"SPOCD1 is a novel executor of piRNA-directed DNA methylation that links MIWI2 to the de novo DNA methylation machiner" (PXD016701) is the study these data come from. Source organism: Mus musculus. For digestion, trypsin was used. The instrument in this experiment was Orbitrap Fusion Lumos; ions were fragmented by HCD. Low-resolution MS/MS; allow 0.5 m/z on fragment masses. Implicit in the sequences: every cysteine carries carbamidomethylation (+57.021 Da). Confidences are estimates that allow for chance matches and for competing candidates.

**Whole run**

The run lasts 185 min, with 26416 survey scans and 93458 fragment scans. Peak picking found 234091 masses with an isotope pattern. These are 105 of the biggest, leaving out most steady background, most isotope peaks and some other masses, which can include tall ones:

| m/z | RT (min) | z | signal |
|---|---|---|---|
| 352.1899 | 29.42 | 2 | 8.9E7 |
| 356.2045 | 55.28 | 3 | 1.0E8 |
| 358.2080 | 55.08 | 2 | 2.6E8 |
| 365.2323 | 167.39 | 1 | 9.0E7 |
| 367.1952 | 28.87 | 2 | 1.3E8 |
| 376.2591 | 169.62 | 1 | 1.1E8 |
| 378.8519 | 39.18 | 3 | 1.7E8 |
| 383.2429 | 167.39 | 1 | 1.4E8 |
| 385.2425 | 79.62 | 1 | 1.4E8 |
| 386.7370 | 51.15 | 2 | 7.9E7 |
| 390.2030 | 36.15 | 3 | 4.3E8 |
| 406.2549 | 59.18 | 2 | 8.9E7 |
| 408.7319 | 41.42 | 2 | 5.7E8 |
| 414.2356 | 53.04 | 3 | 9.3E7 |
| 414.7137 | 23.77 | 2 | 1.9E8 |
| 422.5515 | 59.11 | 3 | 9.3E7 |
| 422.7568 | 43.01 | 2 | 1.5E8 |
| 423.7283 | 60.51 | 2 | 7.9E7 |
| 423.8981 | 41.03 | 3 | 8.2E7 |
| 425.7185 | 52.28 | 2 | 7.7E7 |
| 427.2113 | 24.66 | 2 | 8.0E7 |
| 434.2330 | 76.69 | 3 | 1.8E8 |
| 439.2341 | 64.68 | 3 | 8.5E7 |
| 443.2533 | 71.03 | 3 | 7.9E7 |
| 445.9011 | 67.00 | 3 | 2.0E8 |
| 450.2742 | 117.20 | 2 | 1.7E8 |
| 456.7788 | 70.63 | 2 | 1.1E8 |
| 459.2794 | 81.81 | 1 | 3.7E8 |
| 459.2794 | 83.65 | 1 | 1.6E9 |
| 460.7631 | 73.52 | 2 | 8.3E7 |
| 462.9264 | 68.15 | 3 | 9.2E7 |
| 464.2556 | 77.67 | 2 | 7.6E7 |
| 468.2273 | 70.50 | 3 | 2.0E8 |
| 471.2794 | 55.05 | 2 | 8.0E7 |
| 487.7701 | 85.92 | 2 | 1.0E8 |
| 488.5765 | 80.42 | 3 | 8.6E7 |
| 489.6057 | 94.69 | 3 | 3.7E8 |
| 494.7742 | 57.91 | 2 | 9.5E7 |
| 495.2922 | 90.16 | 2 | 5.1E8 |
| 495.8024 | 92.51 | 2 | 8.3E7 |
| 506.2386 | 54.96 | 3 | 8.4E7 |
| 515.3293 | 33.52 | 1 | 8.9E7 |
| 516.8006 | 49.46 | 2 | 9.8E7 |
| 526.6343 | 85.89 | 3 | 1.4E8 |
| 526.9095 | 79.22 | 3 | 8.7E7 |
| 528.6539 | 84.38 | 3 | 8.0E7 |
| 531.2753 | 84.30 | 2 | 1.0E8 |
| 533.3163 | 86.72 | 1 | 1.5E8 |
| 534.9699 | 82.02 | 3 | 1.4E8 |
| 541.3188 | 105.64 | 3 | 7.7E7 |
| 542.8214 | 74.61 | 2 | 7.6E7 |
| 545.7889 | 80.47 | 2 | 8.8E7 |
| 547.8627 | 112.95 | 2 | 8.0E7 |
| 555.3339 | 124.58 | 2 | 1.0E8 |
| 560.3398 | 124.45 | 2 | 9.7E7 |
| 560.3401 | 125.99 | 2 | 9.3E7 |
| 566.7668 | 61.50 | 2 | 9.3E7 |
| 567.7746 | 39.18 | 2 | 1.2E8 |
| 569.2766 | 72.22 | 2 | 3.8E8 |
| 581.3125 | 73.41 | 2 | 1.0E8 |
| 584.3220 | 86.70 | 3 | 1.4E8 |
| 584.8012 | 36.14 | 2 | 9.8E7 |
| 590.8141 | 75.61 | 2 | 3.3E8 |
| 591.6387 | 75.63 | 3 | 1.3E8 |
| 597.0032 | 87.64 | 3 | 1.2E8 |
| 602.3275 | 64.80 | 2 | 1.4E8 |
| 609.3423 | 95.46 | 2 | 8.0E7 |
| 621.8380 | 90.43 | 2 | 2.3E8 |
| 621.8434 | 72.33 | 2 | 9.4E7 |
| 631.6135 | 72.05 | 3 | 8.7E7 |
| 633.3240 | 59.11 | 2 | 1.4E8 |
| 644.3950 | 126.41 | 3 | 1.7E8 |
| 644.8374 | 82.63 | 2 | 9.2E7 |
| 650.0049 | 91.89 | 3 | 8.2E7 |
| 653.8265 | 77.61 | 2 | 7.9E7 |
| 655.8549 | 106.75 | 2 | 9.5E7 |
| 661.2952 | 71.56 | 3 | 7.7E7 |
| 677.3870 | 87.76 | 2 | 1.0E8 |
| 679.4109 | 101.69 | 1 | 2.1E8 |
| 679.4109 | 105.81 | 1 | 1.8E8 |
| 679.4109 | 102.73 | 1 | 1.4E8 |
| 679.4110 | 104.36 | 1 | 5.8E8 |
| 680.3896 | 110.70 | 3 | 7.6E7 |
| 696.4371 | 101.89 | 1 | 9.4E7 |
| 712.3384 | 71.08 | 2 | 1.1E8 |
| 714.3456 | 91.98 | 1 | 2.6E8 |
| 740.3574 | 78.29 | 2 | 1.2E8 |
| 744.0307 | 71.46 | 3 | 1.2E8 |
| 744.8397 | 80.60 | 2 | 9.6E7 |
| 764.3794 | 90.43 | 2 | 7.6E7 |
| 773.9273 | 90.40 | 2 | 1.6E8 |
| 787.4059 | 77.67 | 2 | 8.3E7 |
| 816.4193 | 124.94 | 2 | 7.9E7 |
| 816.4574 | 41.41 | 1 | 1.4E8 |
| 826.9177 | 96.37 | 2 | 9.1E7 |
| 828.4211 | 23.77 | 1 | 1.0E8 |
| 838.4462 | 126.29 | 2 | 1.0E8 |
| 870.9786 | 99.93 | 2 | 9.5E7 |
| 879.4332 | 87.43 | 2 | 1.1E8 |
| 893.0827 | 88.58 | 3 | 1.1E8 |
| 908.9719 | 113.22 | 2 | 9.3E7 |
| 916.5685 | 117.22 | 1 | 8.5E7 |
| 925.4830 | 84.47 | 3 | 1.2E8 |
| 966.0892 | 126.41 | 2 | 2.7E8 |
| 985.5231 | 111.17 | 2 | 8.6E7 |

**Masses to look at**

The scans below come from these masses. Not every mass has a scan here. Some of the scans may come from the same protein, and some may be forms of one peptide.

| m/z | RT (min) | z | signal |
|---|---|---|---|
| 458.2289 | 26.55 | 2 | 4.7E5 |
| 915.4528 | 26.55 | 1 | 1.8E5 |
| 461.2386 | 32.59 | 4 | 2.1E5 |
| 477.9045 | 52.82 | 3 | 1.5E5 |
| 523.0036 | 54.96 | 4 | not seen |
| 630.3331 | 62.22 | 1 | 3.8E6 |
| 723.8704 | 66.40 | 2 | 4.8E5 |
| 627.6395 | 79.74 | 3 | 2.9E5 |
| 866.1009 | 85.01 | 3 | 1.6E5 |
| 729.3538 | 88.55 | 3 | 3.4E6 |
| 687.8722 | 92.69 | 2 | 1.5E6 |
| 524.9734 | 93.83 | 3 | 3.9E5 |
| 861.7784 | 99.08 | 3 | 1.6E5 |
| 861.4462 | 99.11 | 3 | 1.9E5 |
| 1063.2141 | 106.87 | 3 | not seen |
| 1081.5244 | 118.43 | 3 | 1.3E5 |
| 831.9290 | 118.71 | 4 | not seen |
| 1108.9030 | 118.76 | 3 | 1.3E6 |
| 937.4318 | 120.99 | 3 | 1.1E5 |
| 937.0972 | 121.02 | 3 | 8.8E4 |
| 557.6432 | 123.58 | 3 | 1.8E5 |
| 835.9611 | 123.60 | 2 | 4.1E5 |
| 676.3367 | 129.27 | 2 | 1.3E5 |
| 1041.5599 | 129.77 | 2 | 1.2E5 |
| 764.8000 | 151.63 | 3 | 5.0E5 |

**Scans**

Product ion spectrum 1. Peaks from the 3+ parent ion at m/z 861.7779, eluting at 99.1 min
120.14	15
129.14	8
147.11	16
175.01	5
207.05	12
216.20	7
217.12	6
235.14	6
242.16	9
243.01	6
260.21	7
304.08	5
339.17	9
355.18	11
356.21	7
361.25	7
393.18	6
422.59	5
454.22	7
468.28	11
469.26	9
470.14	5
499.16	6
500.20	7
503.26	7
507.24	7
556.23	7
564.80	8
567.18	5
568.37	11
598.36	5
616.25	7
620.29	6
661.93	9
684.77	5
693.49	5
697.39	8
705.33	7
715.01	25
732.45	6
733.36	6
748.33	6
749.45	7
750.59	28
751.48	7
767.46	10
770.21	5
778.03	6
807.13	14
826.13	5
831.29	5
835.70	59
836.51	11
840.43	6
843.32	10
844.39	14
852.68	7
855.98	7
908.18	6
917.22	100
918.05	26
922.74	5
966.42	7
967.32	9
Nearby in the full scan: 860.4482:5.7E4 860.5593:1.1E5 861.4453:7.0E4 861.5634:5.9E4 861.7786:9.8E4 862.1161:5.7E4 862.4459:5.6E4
Best hit: FSSQSNVYGLAGGADGRGELLAATLK with an M+1 precursor (98%)
Matched peaks: immonium F 120.14, y1-H2O 129.14, y1 147.11, a2 207.05, b2 235.14, y2-H2O 242.16, y2 260.21, y3 361.25, y5 503.26, y11(2+) 564.80, y6-H2O 598.36, y15(2+) 715.01, b7-NH3 733.36, y16(2+) 750.59, y17(2+) 807.13, y18(2+) 835.70, y19(2+) 917.22

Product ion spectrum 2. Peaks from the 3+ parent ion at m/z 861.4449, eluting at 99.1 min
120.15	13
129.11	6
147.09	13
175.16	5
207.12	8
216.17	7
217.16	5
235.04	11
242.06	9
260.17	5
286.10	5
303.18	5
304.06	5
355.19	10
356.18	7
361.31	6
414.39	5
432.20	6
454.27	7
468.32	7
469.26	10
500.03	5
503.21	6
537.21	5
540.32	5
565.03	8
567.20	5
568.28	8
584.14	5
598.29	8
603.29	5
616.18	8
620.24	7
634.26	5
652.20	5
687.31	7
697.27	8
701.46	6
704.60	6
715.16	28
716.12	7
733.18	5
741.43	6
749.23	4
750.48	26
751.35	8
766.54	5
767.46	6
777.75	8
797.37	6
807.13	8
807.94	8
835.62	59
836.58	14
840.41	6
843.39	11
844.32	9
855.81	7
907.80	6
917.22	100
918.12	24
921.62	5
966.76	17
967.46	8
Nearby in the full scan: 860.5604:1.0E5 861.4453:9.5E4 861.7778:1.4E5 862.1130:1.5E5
Best hit: FSSQSNVYGLAGGADGRGELLAATLK (99%)
Matched peaks: immonium F 120.15, y1-H2O 129.11, y1 147.09, a2 207.12, b2 235.04, y2-H2O 242.06, y2 260.17, b3-H2O 304.06, y3 361.31, y5 503.21, b5 537.21, y11(2+) 565.03, y6 616.18, b6-NH3 634.26, y15(2+) 715.16, y16(2+) or b7 750.48, y17(2+) 807.13, y18(2+) 835.62, y19(2+) 917.22, y20(2+) 966.76

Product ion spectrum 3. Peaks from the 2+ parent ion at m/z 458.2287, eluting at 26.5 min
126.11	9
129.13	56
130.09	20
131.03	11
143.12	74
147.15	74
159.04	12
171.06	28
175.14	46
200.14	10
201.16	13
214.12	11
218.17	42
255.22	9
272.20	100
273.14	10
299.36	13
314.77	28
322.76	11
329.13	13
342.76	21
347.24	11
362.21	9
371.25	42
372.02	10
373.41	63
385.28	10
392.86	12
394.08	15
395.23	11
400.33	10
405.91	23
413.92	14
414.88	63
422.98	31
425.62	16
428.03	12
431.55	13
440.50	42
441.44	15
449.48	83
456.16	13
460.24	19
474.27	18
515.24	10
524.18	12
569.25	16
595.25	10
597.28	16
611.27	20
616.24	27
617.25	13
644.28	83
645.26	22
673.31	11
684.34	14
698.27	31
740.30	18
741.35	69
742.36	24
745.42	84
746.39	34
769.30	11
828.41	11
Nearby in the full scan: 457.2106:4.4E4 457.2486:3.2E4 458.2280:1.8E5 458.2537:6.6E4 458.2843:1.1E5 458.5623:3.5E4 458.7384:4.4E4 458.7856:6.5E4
Best hit: SSGSHLEAK (99%)
Matched peaks: y1-H2O 129.13, y1 147.15, b2 175.14, y2-H2O 200.14, y2-NH3 201.16, b3-H2O 214.12, y2 218.17, y5(2+) 299.36, y6(2+) 342.76, y3 347.24, y7(2+) 371.25, y8(2+) 414.88, p-H2O(2+) 449.48, b5 456.16, y4 460.24, b6 569.25, y5 597.28, y6 684.34, b7 698.27, y7 741.35, y7 iso1 742.36, b8 769.30, y8 828.41

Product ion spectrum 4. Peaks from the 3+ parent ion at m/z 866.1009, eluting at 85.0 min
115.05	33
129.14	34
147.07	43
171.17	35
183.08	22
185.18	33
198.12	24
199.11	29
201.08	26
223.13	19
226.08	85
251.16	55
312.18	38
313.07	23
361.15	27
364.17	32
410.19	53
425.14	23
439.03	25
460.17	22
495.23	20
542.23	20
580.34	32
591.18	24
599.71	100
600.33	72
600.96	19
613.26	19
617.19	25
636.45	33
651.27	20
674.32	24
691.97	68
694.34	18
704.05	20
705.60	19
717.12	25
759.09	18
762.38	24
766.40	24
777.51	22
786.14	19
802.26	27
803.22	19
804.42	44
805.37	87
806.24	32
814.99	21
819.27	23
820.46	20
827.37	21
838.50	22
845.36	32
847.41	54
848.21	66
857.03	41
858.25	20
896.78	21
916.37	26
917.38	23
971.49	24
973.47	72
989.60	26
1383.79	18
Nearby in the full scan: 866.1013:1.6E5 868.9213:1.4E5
Best hit: LHLESPQPSPQPSPQGAGNVDVWR (99%)
Matched peaks: b3(2+) 183.08, a2 223.13, b2 251.16, y2 361.15, b3 364.17, y3 460.17, b9(2+) 495.23, b5 580.34, y11(2+) 599.71, y5 674.32, y13(2+) 691.97, y15(2+) 804.42, b7 805.37, b7 iso1 806.24, y7-H2O 827.37, y7 845.36, y16(2+) 848.21, y8 916.37, b9-H2O 971.49, y9 973.47, b9 989.60

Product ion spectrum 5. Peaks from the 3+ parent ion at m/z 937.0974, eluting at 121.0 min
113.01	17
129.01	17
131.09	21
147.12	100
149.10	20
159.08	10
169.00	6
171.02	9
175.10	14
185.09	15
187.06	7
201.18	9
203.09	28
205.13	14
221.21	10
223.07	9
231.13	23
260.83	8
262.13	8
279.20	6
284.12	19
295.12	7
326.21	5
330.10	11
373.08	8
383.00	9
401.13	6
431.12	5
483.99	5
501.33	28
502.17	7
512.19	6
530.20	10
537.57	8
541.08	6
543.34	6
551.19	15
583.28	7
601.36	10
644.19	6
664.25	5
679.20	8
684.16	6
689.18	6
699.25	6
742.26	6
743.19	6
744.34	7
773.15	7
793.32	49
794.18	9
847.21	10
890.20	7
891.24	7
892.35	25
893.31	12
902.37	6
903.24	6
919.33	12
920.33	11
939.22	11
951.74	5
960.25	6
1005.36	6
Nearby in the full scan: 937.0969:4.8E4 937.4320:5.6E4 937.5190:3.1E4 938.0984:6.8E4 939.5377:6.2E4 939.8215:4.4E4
Best hit: TEVAEASSDPWVTGITCLVNQCESR (99%)
Matched peaks: immonium W 159.08, y1 175.10, a2 203.09, b2 231.13, y2 262.13, b3 330.10, b4 401.13, b5-H2O 512.19, b5 530.20, y4 551.19, b6 601.36, y5 679.20, y6 793.32, y6 iso1 794.18, y7 892.35, y7 iso1 893.31, y8 1005.36

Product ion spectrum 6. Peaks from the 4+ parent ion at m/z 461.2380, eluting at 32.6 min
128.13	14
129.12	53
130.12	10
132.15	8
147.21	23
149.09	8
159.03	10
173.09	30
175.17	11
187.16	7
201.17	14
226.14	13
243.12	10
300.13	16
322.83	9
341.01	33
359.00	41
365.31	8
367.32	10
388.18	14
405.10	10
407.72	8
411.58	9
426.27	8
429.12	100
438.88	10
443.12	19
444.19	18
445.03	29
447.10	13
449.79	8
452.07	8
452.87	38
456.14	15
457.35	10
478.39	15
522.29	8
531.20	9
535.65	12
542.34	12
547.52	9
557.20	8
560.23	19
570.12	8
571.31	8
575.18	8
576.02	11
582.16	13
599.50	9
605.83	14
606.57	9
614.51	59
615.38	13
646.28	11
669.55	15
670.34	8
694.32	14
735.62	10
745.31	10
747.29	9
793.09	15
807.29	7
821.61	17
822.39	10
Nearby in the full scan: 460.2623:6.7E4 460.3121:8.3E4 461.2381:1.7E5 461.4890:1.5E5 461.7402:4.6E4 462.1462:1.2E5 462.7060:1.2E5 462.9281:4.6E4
Best hit: VTGDNQPKEQGQGDLKK (99%)
Matched peaks: y1-H2O 129.12, y1 147.21, a2 173.09, b4(2+) 187.16, b2 201.17, y3 388.18, y12(3+) 452.87, y5 560.23, y11(2+) 614.51, b7-H2O 694.32, y13(2+) 735.62, y7 745.31, y14(2+) 793.09, y15(2+) 821.61

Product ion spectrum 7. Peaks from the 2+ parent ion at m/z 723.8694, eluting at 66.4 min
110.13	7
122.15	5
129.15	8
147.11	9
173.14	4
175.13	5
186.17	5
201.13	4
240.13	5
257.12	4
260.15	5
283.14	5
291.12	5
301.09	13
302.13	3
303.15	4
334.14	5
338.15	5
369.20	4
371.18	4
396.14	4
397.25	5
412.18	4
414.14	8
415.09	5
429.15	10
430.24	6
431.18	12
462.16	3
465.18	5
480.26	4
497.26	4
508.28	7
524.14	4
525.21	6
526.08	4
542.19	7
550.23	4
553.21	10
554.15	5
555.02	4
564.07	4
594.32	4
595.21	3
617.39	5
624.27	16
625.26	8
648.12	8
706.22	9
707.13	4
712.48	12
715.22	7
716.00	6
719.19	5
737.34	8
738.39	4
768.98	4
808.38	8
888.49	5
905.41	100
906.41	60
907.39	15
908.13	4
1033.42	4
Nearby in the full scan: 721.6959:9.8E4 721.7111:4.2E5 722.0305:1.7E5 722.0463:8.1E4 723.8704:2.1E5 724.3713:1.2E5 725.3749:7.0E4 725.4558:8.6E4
Best hit: unknown

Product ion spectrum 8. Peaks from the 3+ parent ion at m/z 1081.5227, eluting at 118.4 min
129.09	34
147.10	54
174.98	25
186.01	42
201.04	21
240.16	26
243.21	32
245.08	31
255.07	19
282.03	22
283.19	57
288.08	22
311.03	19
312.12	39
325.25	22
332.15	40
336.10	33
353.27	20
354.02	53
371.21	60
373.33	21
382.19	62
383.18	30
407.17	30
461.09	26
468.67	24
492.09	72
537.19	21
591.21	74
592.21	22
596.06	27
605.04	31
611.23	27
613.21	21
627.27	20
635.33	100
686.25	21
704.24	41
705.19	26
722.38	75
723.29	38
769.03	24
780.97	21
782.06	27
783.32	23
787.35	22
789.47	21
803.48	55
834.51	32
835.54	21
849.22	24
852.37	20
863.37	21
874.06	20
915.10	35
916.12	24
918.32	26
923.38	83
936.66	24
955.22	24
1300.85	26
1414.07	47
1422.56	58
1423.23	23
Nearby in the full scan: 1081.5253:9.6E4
Best hit: GQGGVPFSCVIVDEAGQSCEVETLSPLIHR with an M+1 precursor (85%); or none of these (15%)
Matched peaks: y1 174.98, b2 186.01, b3 243.21, b4-H2O 282.03, y2 312.12, y3-H2O 407.17, y8(2+) 468.67, y5 635.33, y6 722.38, y6 iso1 723.29, b16(2+) 787.35, y15(2+) 863.37, y8 936.66, y25(2+) 1422.56

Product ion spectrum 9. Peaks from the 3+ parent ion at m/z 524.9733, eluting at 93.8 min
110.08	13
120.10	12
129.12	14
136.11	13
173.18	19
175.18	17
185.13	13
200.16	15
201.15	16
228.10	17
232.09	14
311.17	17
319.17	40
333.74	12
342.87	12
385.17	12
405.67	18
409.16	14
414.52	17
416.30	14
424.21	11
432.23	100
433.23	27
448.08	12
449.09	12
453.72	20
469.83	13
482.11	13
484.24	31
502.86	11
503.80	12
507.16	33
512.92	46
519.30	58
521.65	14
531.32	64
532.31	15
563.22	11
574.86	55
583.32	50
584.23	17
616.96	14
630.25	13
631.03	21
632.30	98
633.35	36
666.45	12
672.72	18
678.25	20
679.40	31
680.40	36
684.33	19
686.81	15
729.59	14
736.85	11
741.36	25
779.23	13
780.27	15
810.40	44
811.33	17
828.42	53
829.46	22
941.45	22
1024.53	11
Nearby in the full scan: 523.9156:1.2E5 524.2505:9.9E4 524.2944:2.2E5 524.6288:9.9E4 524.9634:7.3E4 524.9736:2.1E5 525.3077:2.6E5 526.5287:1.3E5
Best hit: RLDVVTGSLTVLSGR (99%)
Matched peaks: a1 129.12, y1 175.18, y2 232.09, y3 319.17, b6(2+) 342.87, b3 385.17, b8-H2O(2+) 405.67, y4 432.23, y4 iso1 433.23, b4 484.24, b10-H2O(2+) 512.92, p-H2O(3+) 519.30, y5 531.32, y5 iso1 532.31, b5 583.32, b5 iso1 584.23, y6 632.30, y6 iso1 633.35, b6 684.33, b7 741.36, b8-H2O 810.40, b8-H2O iso1 811.33, b8 828.42, b8 iso1 829.46, b9 941.45, b10-H2O 1024.53

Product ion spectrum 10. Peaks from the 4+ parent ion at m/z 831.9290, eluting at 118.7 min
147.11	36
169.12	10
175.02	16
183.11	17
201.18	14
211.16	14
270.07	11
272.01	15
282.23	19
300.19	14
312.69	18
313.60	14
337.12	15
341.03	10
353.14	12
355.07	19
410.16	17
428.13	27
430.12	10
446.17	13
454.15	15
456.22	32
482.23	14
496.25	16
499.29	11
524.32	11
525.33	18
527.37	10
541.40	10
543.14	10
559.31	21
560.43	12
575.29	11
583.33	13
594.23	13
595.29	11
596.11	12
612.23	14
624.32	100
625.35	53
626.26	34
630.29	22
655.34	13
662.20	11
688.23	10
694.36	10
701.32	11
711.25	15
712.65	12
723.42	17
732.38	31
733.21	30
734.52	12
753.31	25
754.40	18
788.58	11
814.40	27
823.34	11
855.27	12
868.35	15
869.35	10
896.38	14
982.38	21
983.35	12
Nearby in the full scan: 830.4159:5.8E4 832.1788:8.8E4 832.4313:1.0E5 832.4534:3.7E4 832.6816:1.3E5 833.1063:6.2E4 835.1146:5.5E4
Best hit: SSLSALAPAPAPVEQEAELPLAAENDEPAPALR (90%)
Matched peaks: a2 147.11, y1 or b2 175.02, b3-H2O or y2-H2O 270.07, b5-H2O 428.13, b5 446.17, y4 456.22, y5 527.37, b6 559.31, b7-H2O 612.23, y6 624.32, y6 iso1 625.35, b7 630.29, y14(2+) 732.38, y7 753.31, y8 868.35, y8 iso1 869.35, y9 982.38, y9 iso1 983.35

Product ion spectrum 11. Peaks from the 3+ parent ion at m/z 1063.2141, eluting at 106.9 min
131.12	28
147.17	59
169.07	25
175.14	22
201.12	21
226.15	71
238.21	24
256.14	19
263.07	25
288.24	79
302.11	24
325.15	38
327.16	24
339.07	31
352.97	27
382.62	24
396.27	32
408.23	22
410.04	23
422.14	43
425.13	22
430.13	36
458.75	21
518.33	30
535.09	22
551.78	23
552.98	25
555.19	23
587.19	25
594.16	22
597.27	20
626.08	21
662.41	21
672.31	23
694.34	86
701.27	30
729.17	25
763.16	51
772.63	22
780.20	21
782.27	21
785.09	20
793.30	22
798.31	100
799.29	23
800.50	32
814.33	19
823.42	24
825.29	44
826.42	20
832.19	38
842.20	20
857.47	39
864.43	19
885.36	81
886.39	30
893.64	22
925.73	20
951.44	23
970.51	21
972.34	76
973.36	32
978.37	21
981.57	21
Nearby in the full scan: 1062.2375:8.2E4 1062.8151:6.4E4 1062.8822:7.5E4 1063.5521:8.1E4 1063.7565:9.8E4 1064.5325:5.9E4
Best hit: TSSPALVHTLDDVPSAAPQLTLSSPNPSDIR with an M+1 precursor (90%)
Matched peaks: y1 175.14, y2 288.24, y5 587.19, y6 701.27, b8 793.30, y7 798.31, y7 iso1 799.29, b17(2+) 832.19, y8 885.36, y8 iso1 886.39, y9 972.34, y9 iso1 973.36

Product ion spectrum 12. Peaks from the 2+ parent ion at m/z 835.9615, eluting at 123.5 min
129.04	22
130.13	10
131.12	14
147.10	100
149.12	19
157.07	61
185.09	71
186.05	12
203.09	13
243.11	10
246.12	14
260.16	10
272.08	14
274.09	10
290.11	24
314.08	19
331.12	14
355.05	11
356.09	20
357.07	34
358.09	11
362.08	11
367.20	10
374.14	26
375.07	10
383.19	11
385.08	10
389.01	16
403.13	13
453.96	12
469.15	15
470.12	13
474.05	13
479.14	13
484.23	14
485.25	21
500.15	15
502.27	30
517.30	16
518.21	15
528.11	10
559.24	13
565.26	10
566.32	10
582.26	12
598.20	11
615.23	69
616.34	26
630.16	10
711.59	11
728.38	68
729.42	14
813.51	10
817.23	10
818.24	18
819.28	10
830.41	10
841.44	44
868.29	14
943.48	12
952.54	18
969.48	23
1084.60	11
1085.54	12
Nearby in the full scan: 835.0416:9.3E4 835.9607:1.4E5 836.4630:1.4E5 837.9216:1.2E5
Best hit: ALECLDQLLLQNIK (99%)
Matched peaks: y1-H2O 129.04, y1 147.10, a2 157.07, b2 185.09, y2-NH3 243.11, y2 260.16, b3 314.08, y3 374.14, y3 iso1 375.07, b4 474.05, y4-H2O 484.23, y8(2+) or y4-NH3 485.25, y4 502.27, a5 559.24, y5 615.23, y5 iso1 616.34, y6 728.38, y6 iso1 729.42, b7 830.41, y7 841.44, b8 943.48, y8-NH3 952.54, y8 969.48, y9 1084.60

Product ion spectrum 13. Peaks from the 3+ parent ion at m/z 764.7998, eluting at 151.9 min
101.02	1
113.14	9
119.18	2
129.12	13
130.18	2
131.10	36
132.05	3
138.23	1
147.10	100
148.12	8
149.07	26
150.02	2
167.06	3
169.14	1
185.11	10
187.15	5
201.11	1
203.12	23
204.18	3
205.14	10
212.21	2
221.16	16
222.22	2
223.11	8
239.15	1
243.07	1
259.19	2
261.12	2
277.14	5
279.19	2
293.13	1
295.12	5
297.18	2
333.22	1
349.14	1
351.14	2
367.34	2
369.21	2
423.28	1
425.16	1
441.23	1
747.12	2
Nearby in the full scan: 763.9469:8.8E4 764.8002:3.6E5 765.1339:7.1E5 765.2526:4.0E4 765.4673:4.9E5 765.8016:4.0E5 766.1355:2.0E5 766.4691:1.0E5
Best hit: none found

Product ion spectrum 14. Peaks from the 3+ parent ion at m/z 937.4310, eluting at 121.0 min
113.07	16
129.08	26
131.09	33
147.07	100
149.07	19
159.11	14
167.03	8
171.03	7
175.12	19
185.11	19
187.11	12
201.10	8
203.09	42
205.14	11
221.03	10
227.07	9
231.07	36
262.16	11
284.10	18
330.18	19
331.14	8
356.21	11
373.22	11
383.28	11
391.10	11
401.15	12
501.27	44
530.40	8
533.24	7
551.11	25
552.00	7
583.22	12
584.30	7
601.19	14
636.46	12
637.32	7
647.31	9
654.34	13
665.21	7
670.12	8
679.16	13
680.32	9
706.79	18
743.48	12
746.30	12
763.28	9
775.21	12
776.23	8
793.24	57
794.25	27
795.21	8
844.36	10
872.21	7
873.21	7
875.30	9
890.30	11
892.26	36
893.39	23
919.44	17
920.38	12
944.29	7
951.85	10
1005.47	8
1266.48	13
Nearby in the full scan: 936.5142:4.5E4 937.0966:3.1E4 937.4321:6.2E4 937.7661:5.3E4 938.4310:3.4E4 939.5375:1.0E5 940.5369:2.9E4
Best hit: TEVAEASSDPWVTGITCLVNQCESR with an M+1 precursor (99%)
Matched peaks: immonium W 159.11, y1 175.12, a2 203.09, b2 231.07, y2 262.16, b3 330.18, y3 391.10, b4 401.15, y4-H2O 533.24, y4 551.11, y4 iso1 552.00, b6-H2O or y9(2+) 583.22, b6 601.19, b7-H2O 670.12, y5 679.16, b14-H2O(2+) 706.79, b15-H2O(2+) 763.28, b8 or y6-H2O 775.21, y6 793.24, y6 iso1 794.25, b9-H2O 872.21, y7-NH3 875.30, b9 890.30, y7 892.26, y7 iso1 893.39, y8 1005.47, y10 1266.48

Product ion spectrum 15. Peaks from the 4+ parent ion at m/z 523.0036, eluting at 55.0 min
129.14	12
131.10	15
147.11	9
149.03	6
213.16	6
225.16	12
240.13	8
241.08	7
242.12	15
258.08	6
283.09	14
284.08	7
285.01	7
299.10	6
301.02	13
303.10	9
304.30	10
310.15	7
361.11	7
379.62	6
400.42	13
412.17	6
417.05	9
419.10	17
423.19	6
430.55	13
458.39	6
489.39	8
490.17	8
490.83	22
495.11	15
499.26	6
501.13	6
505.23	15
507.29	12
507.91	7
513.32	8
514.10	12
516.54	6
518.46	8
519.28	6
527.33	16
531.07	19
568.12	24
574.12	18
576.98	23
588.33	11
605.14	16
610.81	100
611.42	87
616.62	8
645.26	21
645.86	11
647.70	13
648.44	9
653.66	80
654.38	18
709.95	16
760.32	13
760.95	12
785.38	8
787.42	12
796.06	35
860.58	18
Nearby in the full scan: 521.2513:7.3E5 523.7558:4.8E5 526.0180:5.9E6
Best hit: LQQEATEHVTESEERFR (99%)
Matched peaks: b2-NH3 225.16, b2 242.12, y4(2+) or y2-H2O 304.30, y6(2+) 412.17, b4 499.26, y8(2+) 527.33, y14(3+) 574.12, y9(2+) 576.98, y15-H2O(3+) 610.81, y10(2+) 645.26, b6-NH3 654.38, y11(2+) 709.95, y12(2+) 760.32, y13(2+) 796.06, y14(2+) 860.58

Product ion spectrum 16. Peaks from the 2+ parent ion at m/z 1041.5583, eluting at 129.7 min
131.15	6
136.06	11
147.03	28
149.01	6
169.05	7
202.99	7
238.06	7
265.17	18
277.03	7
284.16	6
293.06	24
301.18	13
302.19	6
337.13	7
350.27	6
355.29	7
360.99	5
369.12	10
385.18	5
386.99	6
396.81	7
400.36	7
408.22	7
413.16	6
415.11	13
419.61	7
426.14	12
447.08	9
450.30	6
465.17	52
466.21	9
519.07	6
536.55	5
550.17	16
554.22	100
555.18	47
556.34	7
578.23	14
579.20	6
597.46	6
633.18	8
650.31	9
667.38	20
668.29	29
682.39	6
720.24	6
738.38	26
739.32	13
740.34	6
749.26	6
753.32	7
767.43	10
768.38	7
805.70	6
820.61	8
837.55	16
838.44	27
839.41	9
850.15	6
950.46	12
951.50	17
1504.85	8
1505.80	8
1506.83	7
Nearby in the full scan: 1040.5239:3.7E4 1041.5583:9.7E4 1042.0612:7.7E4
Best hit: YEGDIPASVAELVALPGVGPK (99%)
Matched peaks: y1 147.03, a2 265.17, y3-NH3 284.16, b2 293.06, y3 301.18, y4 400.36, b4-H2O 447.08, b4 465.17, b4 iso1 466.21, a5 550.17, y6 554.22, y6 iso1 555.18, b5 578.23, b5 iso1 579.20, y7-NH3 650.31, y7 667.38, y8 738.38, y8 iso1 739.32, y9-NH3 820.61, y9 837.55, y10 950.46, y16 1504.85, y16 iso1 1505.80

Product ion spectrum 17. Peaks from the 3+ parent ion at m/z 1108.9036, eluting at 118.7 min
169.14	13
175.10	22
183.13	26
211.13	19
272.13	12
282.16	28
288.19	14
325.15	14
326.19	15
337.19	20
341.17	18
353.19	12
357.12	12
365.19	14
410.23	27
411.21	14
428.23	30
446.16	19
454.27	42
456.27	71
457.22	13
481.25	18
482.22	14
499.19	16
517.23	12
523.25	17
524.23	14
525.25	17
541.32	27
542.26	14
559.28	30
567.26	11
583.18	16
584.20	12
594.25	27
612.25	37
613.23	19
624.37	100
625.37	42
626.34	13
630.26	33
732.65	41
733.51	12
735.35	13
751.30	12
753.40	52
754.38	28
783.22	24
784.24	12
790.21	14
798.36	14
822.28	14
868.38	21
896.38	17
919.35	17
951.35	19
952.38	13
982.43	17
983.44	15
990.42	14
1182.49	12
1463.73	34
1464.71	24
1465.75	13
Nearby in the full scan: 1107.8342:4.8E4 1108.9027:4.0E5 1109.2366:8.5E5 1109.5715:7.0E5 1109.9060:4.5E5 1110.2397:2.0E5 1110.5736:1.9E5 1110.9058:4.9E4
The same neutral mass as scan 10, at another charge and at about the same time. Recurring here: that scan's b6, b7, y4, y6, y7, y8, y9 and y14(2+).
Best hit: SSLSALAPAPAPVEQEAELPLAAENDEPAPALR (90%)
Matched peaks: y1 175.10, y2 288.19, y3-H2O 341.17, b4-H2O 357.12, b5-H2O 428.23, b5 446.16, y4 456.27, y4 iso1 457.22, b6-H2O 541.32, b6 559.28, b7-H2O 612.25, b7-H2O iso1 613.23, y6 624.37, y6 iso1 625.37, b7 630.26, y14(2+) 732.65, y7-H2O 735.35, y7 753.40, y7 iso1 754.38, b9 798.36, y8 868.38, y9 982.43, y11 1182.49, y14 1463.73, y14 iso1 1464.71

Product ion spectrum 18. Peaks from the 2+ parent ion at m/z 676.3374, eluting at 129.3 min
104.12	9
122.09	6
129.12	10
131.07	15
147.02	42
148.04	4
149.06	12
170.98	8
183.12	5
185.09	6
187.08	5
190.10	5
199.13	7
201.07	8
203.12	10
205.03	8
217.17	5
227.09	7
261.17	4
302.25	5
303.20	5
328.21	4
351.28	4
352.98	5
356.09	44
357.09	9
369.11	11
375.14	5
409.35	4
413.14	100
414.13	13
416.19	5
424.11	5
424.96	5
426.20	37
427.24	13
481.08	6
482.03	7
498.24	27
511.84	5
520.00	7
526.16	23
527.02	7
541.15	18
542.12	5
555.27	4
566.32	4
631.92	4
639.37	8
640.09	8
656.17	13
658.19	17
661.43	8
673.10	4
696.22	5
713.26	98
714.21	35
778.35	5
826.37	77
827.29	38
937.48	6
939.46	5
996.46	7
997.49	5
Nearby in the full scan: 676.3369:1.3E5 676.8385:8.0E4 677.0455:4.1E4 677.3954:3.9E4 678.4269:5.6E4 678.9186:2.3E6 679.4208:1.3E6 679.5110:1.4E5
Best hit: [-17.0265]-QLMGLLGDDGPPR (99%)
Matched peaks: immonium M 104.12, a3 328.21, b3 356.09, b3 iso1 357.09, y3 369.11, b4 413.14, b4 iso1 414.13, y4 426.20, y4 iso1 427.24, a5 498.24, b5 526.16, b5 iso1 527.02, y5 541.15, y5 iso1 542.12, b6 639.37, y6 656.17, y7 713.26, y7 iso1 714.21, y8 826.37, y8 iso1 827.29, y9 939.46, y10 996.46, y10 iso1 997.49

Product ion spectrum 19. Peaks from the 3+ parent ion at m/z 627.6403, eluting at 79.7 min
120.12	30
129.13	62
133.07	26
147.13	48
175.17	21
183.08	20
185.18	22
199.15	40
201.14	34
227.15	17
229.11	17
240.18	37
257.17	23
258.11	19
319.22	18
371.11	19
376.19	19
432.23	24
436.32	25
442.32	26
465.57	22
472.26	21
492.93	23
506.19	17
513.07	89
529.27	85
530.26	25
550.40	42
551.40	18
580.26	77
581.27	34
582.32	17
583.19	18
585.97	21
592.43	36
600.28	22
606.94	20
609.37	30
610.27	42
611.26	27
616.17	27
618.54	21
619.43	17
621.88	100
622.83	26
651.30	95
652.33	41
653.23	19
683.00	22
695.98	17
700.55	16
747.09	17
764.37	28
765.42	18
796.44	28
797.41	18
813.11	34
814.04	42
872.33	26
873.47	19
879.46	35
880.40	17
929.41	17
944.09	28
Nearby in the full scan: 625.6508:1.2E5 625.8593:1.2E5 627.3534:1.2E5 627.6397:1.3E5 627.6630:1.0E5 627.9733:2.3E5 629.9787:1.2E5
Best hit: QQMEEKDLDIAGFTQK (99%)
Matched peaks: immonium F 120.12, y1-H2O or b2(2+) 129.13, y1 147.13, a2 229.11, b2 or y2-H2O 257.17, b3-NH3 371.11, y3 376.19, y4-NH3 506.19, b9-H2O(2+) 550.40, y5 580.26, y5 iso1 581.27, b10-H2O(2+) 606.94, y11(2+) 618.54, p-H2O(3+) 621.88, y6 651.30, y6 iso1 652.33, y12(2+) 683.00, y7 764.37, y7 iso1 765.42, y14(2+) 813.11, b7-NH3 872.33, y8 879.46, y8 iso1 880.40

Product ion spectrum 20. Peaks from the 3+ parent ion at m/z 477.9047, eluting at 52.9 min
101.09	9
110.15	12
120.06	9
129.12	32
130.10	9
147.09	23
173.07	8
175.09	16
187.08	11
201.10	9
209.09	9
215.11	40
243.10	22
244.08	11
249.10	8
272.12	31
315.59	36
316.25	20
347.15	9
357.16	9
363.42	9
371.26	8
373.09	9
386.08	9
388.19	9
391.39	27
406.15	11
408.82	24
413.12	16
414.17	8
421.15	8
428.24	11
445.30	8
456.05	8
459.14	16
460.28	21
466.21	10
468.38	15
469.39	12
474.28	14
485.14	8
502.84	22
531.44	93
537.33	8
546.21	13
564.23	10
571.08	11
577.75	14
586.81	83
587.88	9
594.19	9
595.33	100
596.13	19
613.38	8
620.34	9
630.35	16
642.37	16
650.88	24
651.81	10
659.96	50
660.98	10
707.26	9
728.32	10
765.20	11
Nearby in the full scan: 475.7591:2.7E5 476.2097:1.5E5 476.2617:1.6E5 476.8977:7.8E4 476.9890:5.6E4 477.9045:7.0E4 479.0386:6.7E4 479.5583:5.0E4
Best hit: LEQGGMADGLRER (99%)
Matched peaks: y1 175.09, a2 215.11, b2 243.10, y6(3+) 249.10, y5(2+) 315.59, b3 371.26, y6(2+) 373.09, y7(2+) 408.82, b4 428.24, y3 460.28, y8(2+) 474.28, b5 485.14, y9(2+) 502.84, y10(2+) 531.44, y11(2+) 595.33, y5 630.35, y12(2+) 659.96

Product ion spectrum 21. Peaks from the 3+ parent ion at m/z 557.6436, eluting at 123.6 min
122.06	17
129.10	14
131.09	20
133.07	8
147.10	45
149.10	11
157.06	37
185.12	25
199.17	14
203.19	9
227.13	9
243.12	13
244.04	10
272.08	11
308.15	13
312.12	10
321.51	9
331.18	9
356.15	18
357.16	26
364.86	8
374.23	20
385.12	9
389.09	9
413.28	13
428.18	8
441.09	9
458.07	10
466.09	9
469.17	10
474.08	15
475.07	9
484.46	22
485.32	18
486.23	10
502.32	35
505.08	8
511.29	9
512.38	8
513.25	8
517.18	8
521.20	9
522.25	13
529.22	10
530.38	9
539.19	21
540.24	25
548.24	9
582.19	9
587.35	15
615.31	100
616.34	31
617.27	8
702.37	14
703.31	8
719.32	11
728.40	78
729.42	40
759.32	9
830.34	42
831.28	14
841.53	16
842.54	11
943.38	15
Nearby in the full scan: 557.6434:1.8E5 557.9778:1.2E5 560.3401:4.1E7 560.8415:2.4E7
Same neutral mass as scan 12, in a different charge state and at about the same time. The peaks in common include scan 12's b7, b8, y1, y3, y4, y5, y6 and y7.
Best hit: ALECLDQLLLQNIK (99%)
Matched peaks: y1-H2O 129.10, y1 147.10, a2 157.06, b2 185.12, y2-NH3 243.12, y5(2+) 308.15, y3-NH3 357.16, y6(2+) 364.86, y3 374.23, y4 502.32, b9(2+) 529.22, b5 587.35, y5 615.31, y5 iso1 616.34, b6 702.37, b6 iso1 703.31, y6 728.40, y6 iso1 729.42, b7 830.34, b7 iso1 831.28, y7 841.53, y7 iso1 842.54, b8 943.38

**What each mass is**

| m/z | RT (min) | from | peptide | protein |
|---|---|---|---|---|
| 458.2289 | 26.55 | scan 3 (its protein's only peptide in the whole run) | SSGSHLEAK | Tmem109 (rests on one peptide) |
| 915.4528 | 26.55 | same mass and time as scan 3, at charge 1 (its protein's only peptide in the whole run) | SSGSHLEAK | Tmem109 (rests on one peptide) |
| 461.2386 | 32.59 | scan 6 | VTGDNQPKEQGQGDLKK | Srp72 |
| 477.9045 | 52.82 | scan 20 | LEQGGMADGLRER | Sart1 |
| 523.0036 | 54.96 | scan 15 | LQQEATEHVTESEERFR | Emilin1 |
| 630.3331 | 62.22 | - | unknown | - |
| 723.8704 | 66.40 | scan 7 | unknown | - |
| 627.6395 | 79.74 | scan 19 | QQMEEKDLDIAGFTQK | Myo18a |
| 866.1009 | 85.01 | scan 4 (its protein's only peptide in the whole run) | LHLESPQPSPQPSPQGAGNVDVWR | Cdc42ep2 (rests on one peptide) |
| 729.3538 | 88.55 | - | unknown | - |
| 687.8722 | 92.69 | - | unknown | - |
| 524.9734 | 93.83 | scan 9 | RLDVVTGSLTVLSGR | Emilin1 |
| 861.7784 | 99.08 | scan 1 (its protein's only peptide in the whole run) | FSSQSNVYGLAGGADGRGELLAATLK with an M+1 precursor | Kptn (rests on one peptide) |
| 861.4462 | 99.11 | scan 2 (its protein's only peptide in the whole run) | FSSQSNVYGLAGGADGRGELLAATLK | Kptn (rests on one peptide) |
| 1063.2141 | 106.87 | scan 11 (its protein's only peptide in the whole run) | TSSPALVHTLDDVPSAAPQLTLSSPNPSDIR with an M+1 precursor | Igdcc4 (rests on one peptide) |
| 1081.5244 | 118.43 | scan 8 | GQGGVPFSCVIVDEAGQSCEVETLSPLIHR with an M+1 precursor | Setx |
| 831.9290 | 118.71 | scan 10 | SSLSALAPAPAPVEQEAELPLAAENDEPAPALR | Utf1 |
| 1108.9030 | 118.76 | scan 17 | SSLSALAPAPAPVEQEAELPLAAENDEPAPALR | Utf1 |
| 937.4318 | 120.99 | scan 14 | TEVAEASSDPWVTGITCLVNQCESR with an M+1 precursor | Setx |
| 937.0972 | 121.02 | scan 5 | TEVAEASSDPWVTGITCLVNQCESR | Setx |
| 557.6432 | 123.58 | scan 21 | ALECLDQLLLQNIK | Ncapd3 |
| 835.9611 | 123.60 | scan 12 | ALECLDQLLLQNIK | Ncapd3 |
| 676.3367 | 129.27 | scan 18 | [-17.0265]-QLMGLLGDDGPPR | Utf1 |
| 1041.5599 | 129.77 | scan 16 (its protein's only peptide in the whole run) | YEGDIPASVAELVALPGVGPK | Nthl1 (rests on one peptide) |
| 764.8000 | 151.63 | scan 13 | unknown | - |

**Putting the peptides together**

- Scans 5, 8 and 14: 2 peptides of Probable helicase senataxin (Setx, A2AKX3). These scans cover residues 1404-1428 and 2145-2174 of its 2646 residues.
- Scans 9 and 15: 2 peptides of EMILIN-1 (Emilin1, Q99K41). These scans cover residues 369-383 and 693-709 of its 1017 residues.
- Scans 10, 17 and 18: 2 peptides of Undifferentiated embryonic cell transcription factor 1 (Utf1, Q6J1H4). These scans cover residues 142-154 and 171-203 of its 339 residues.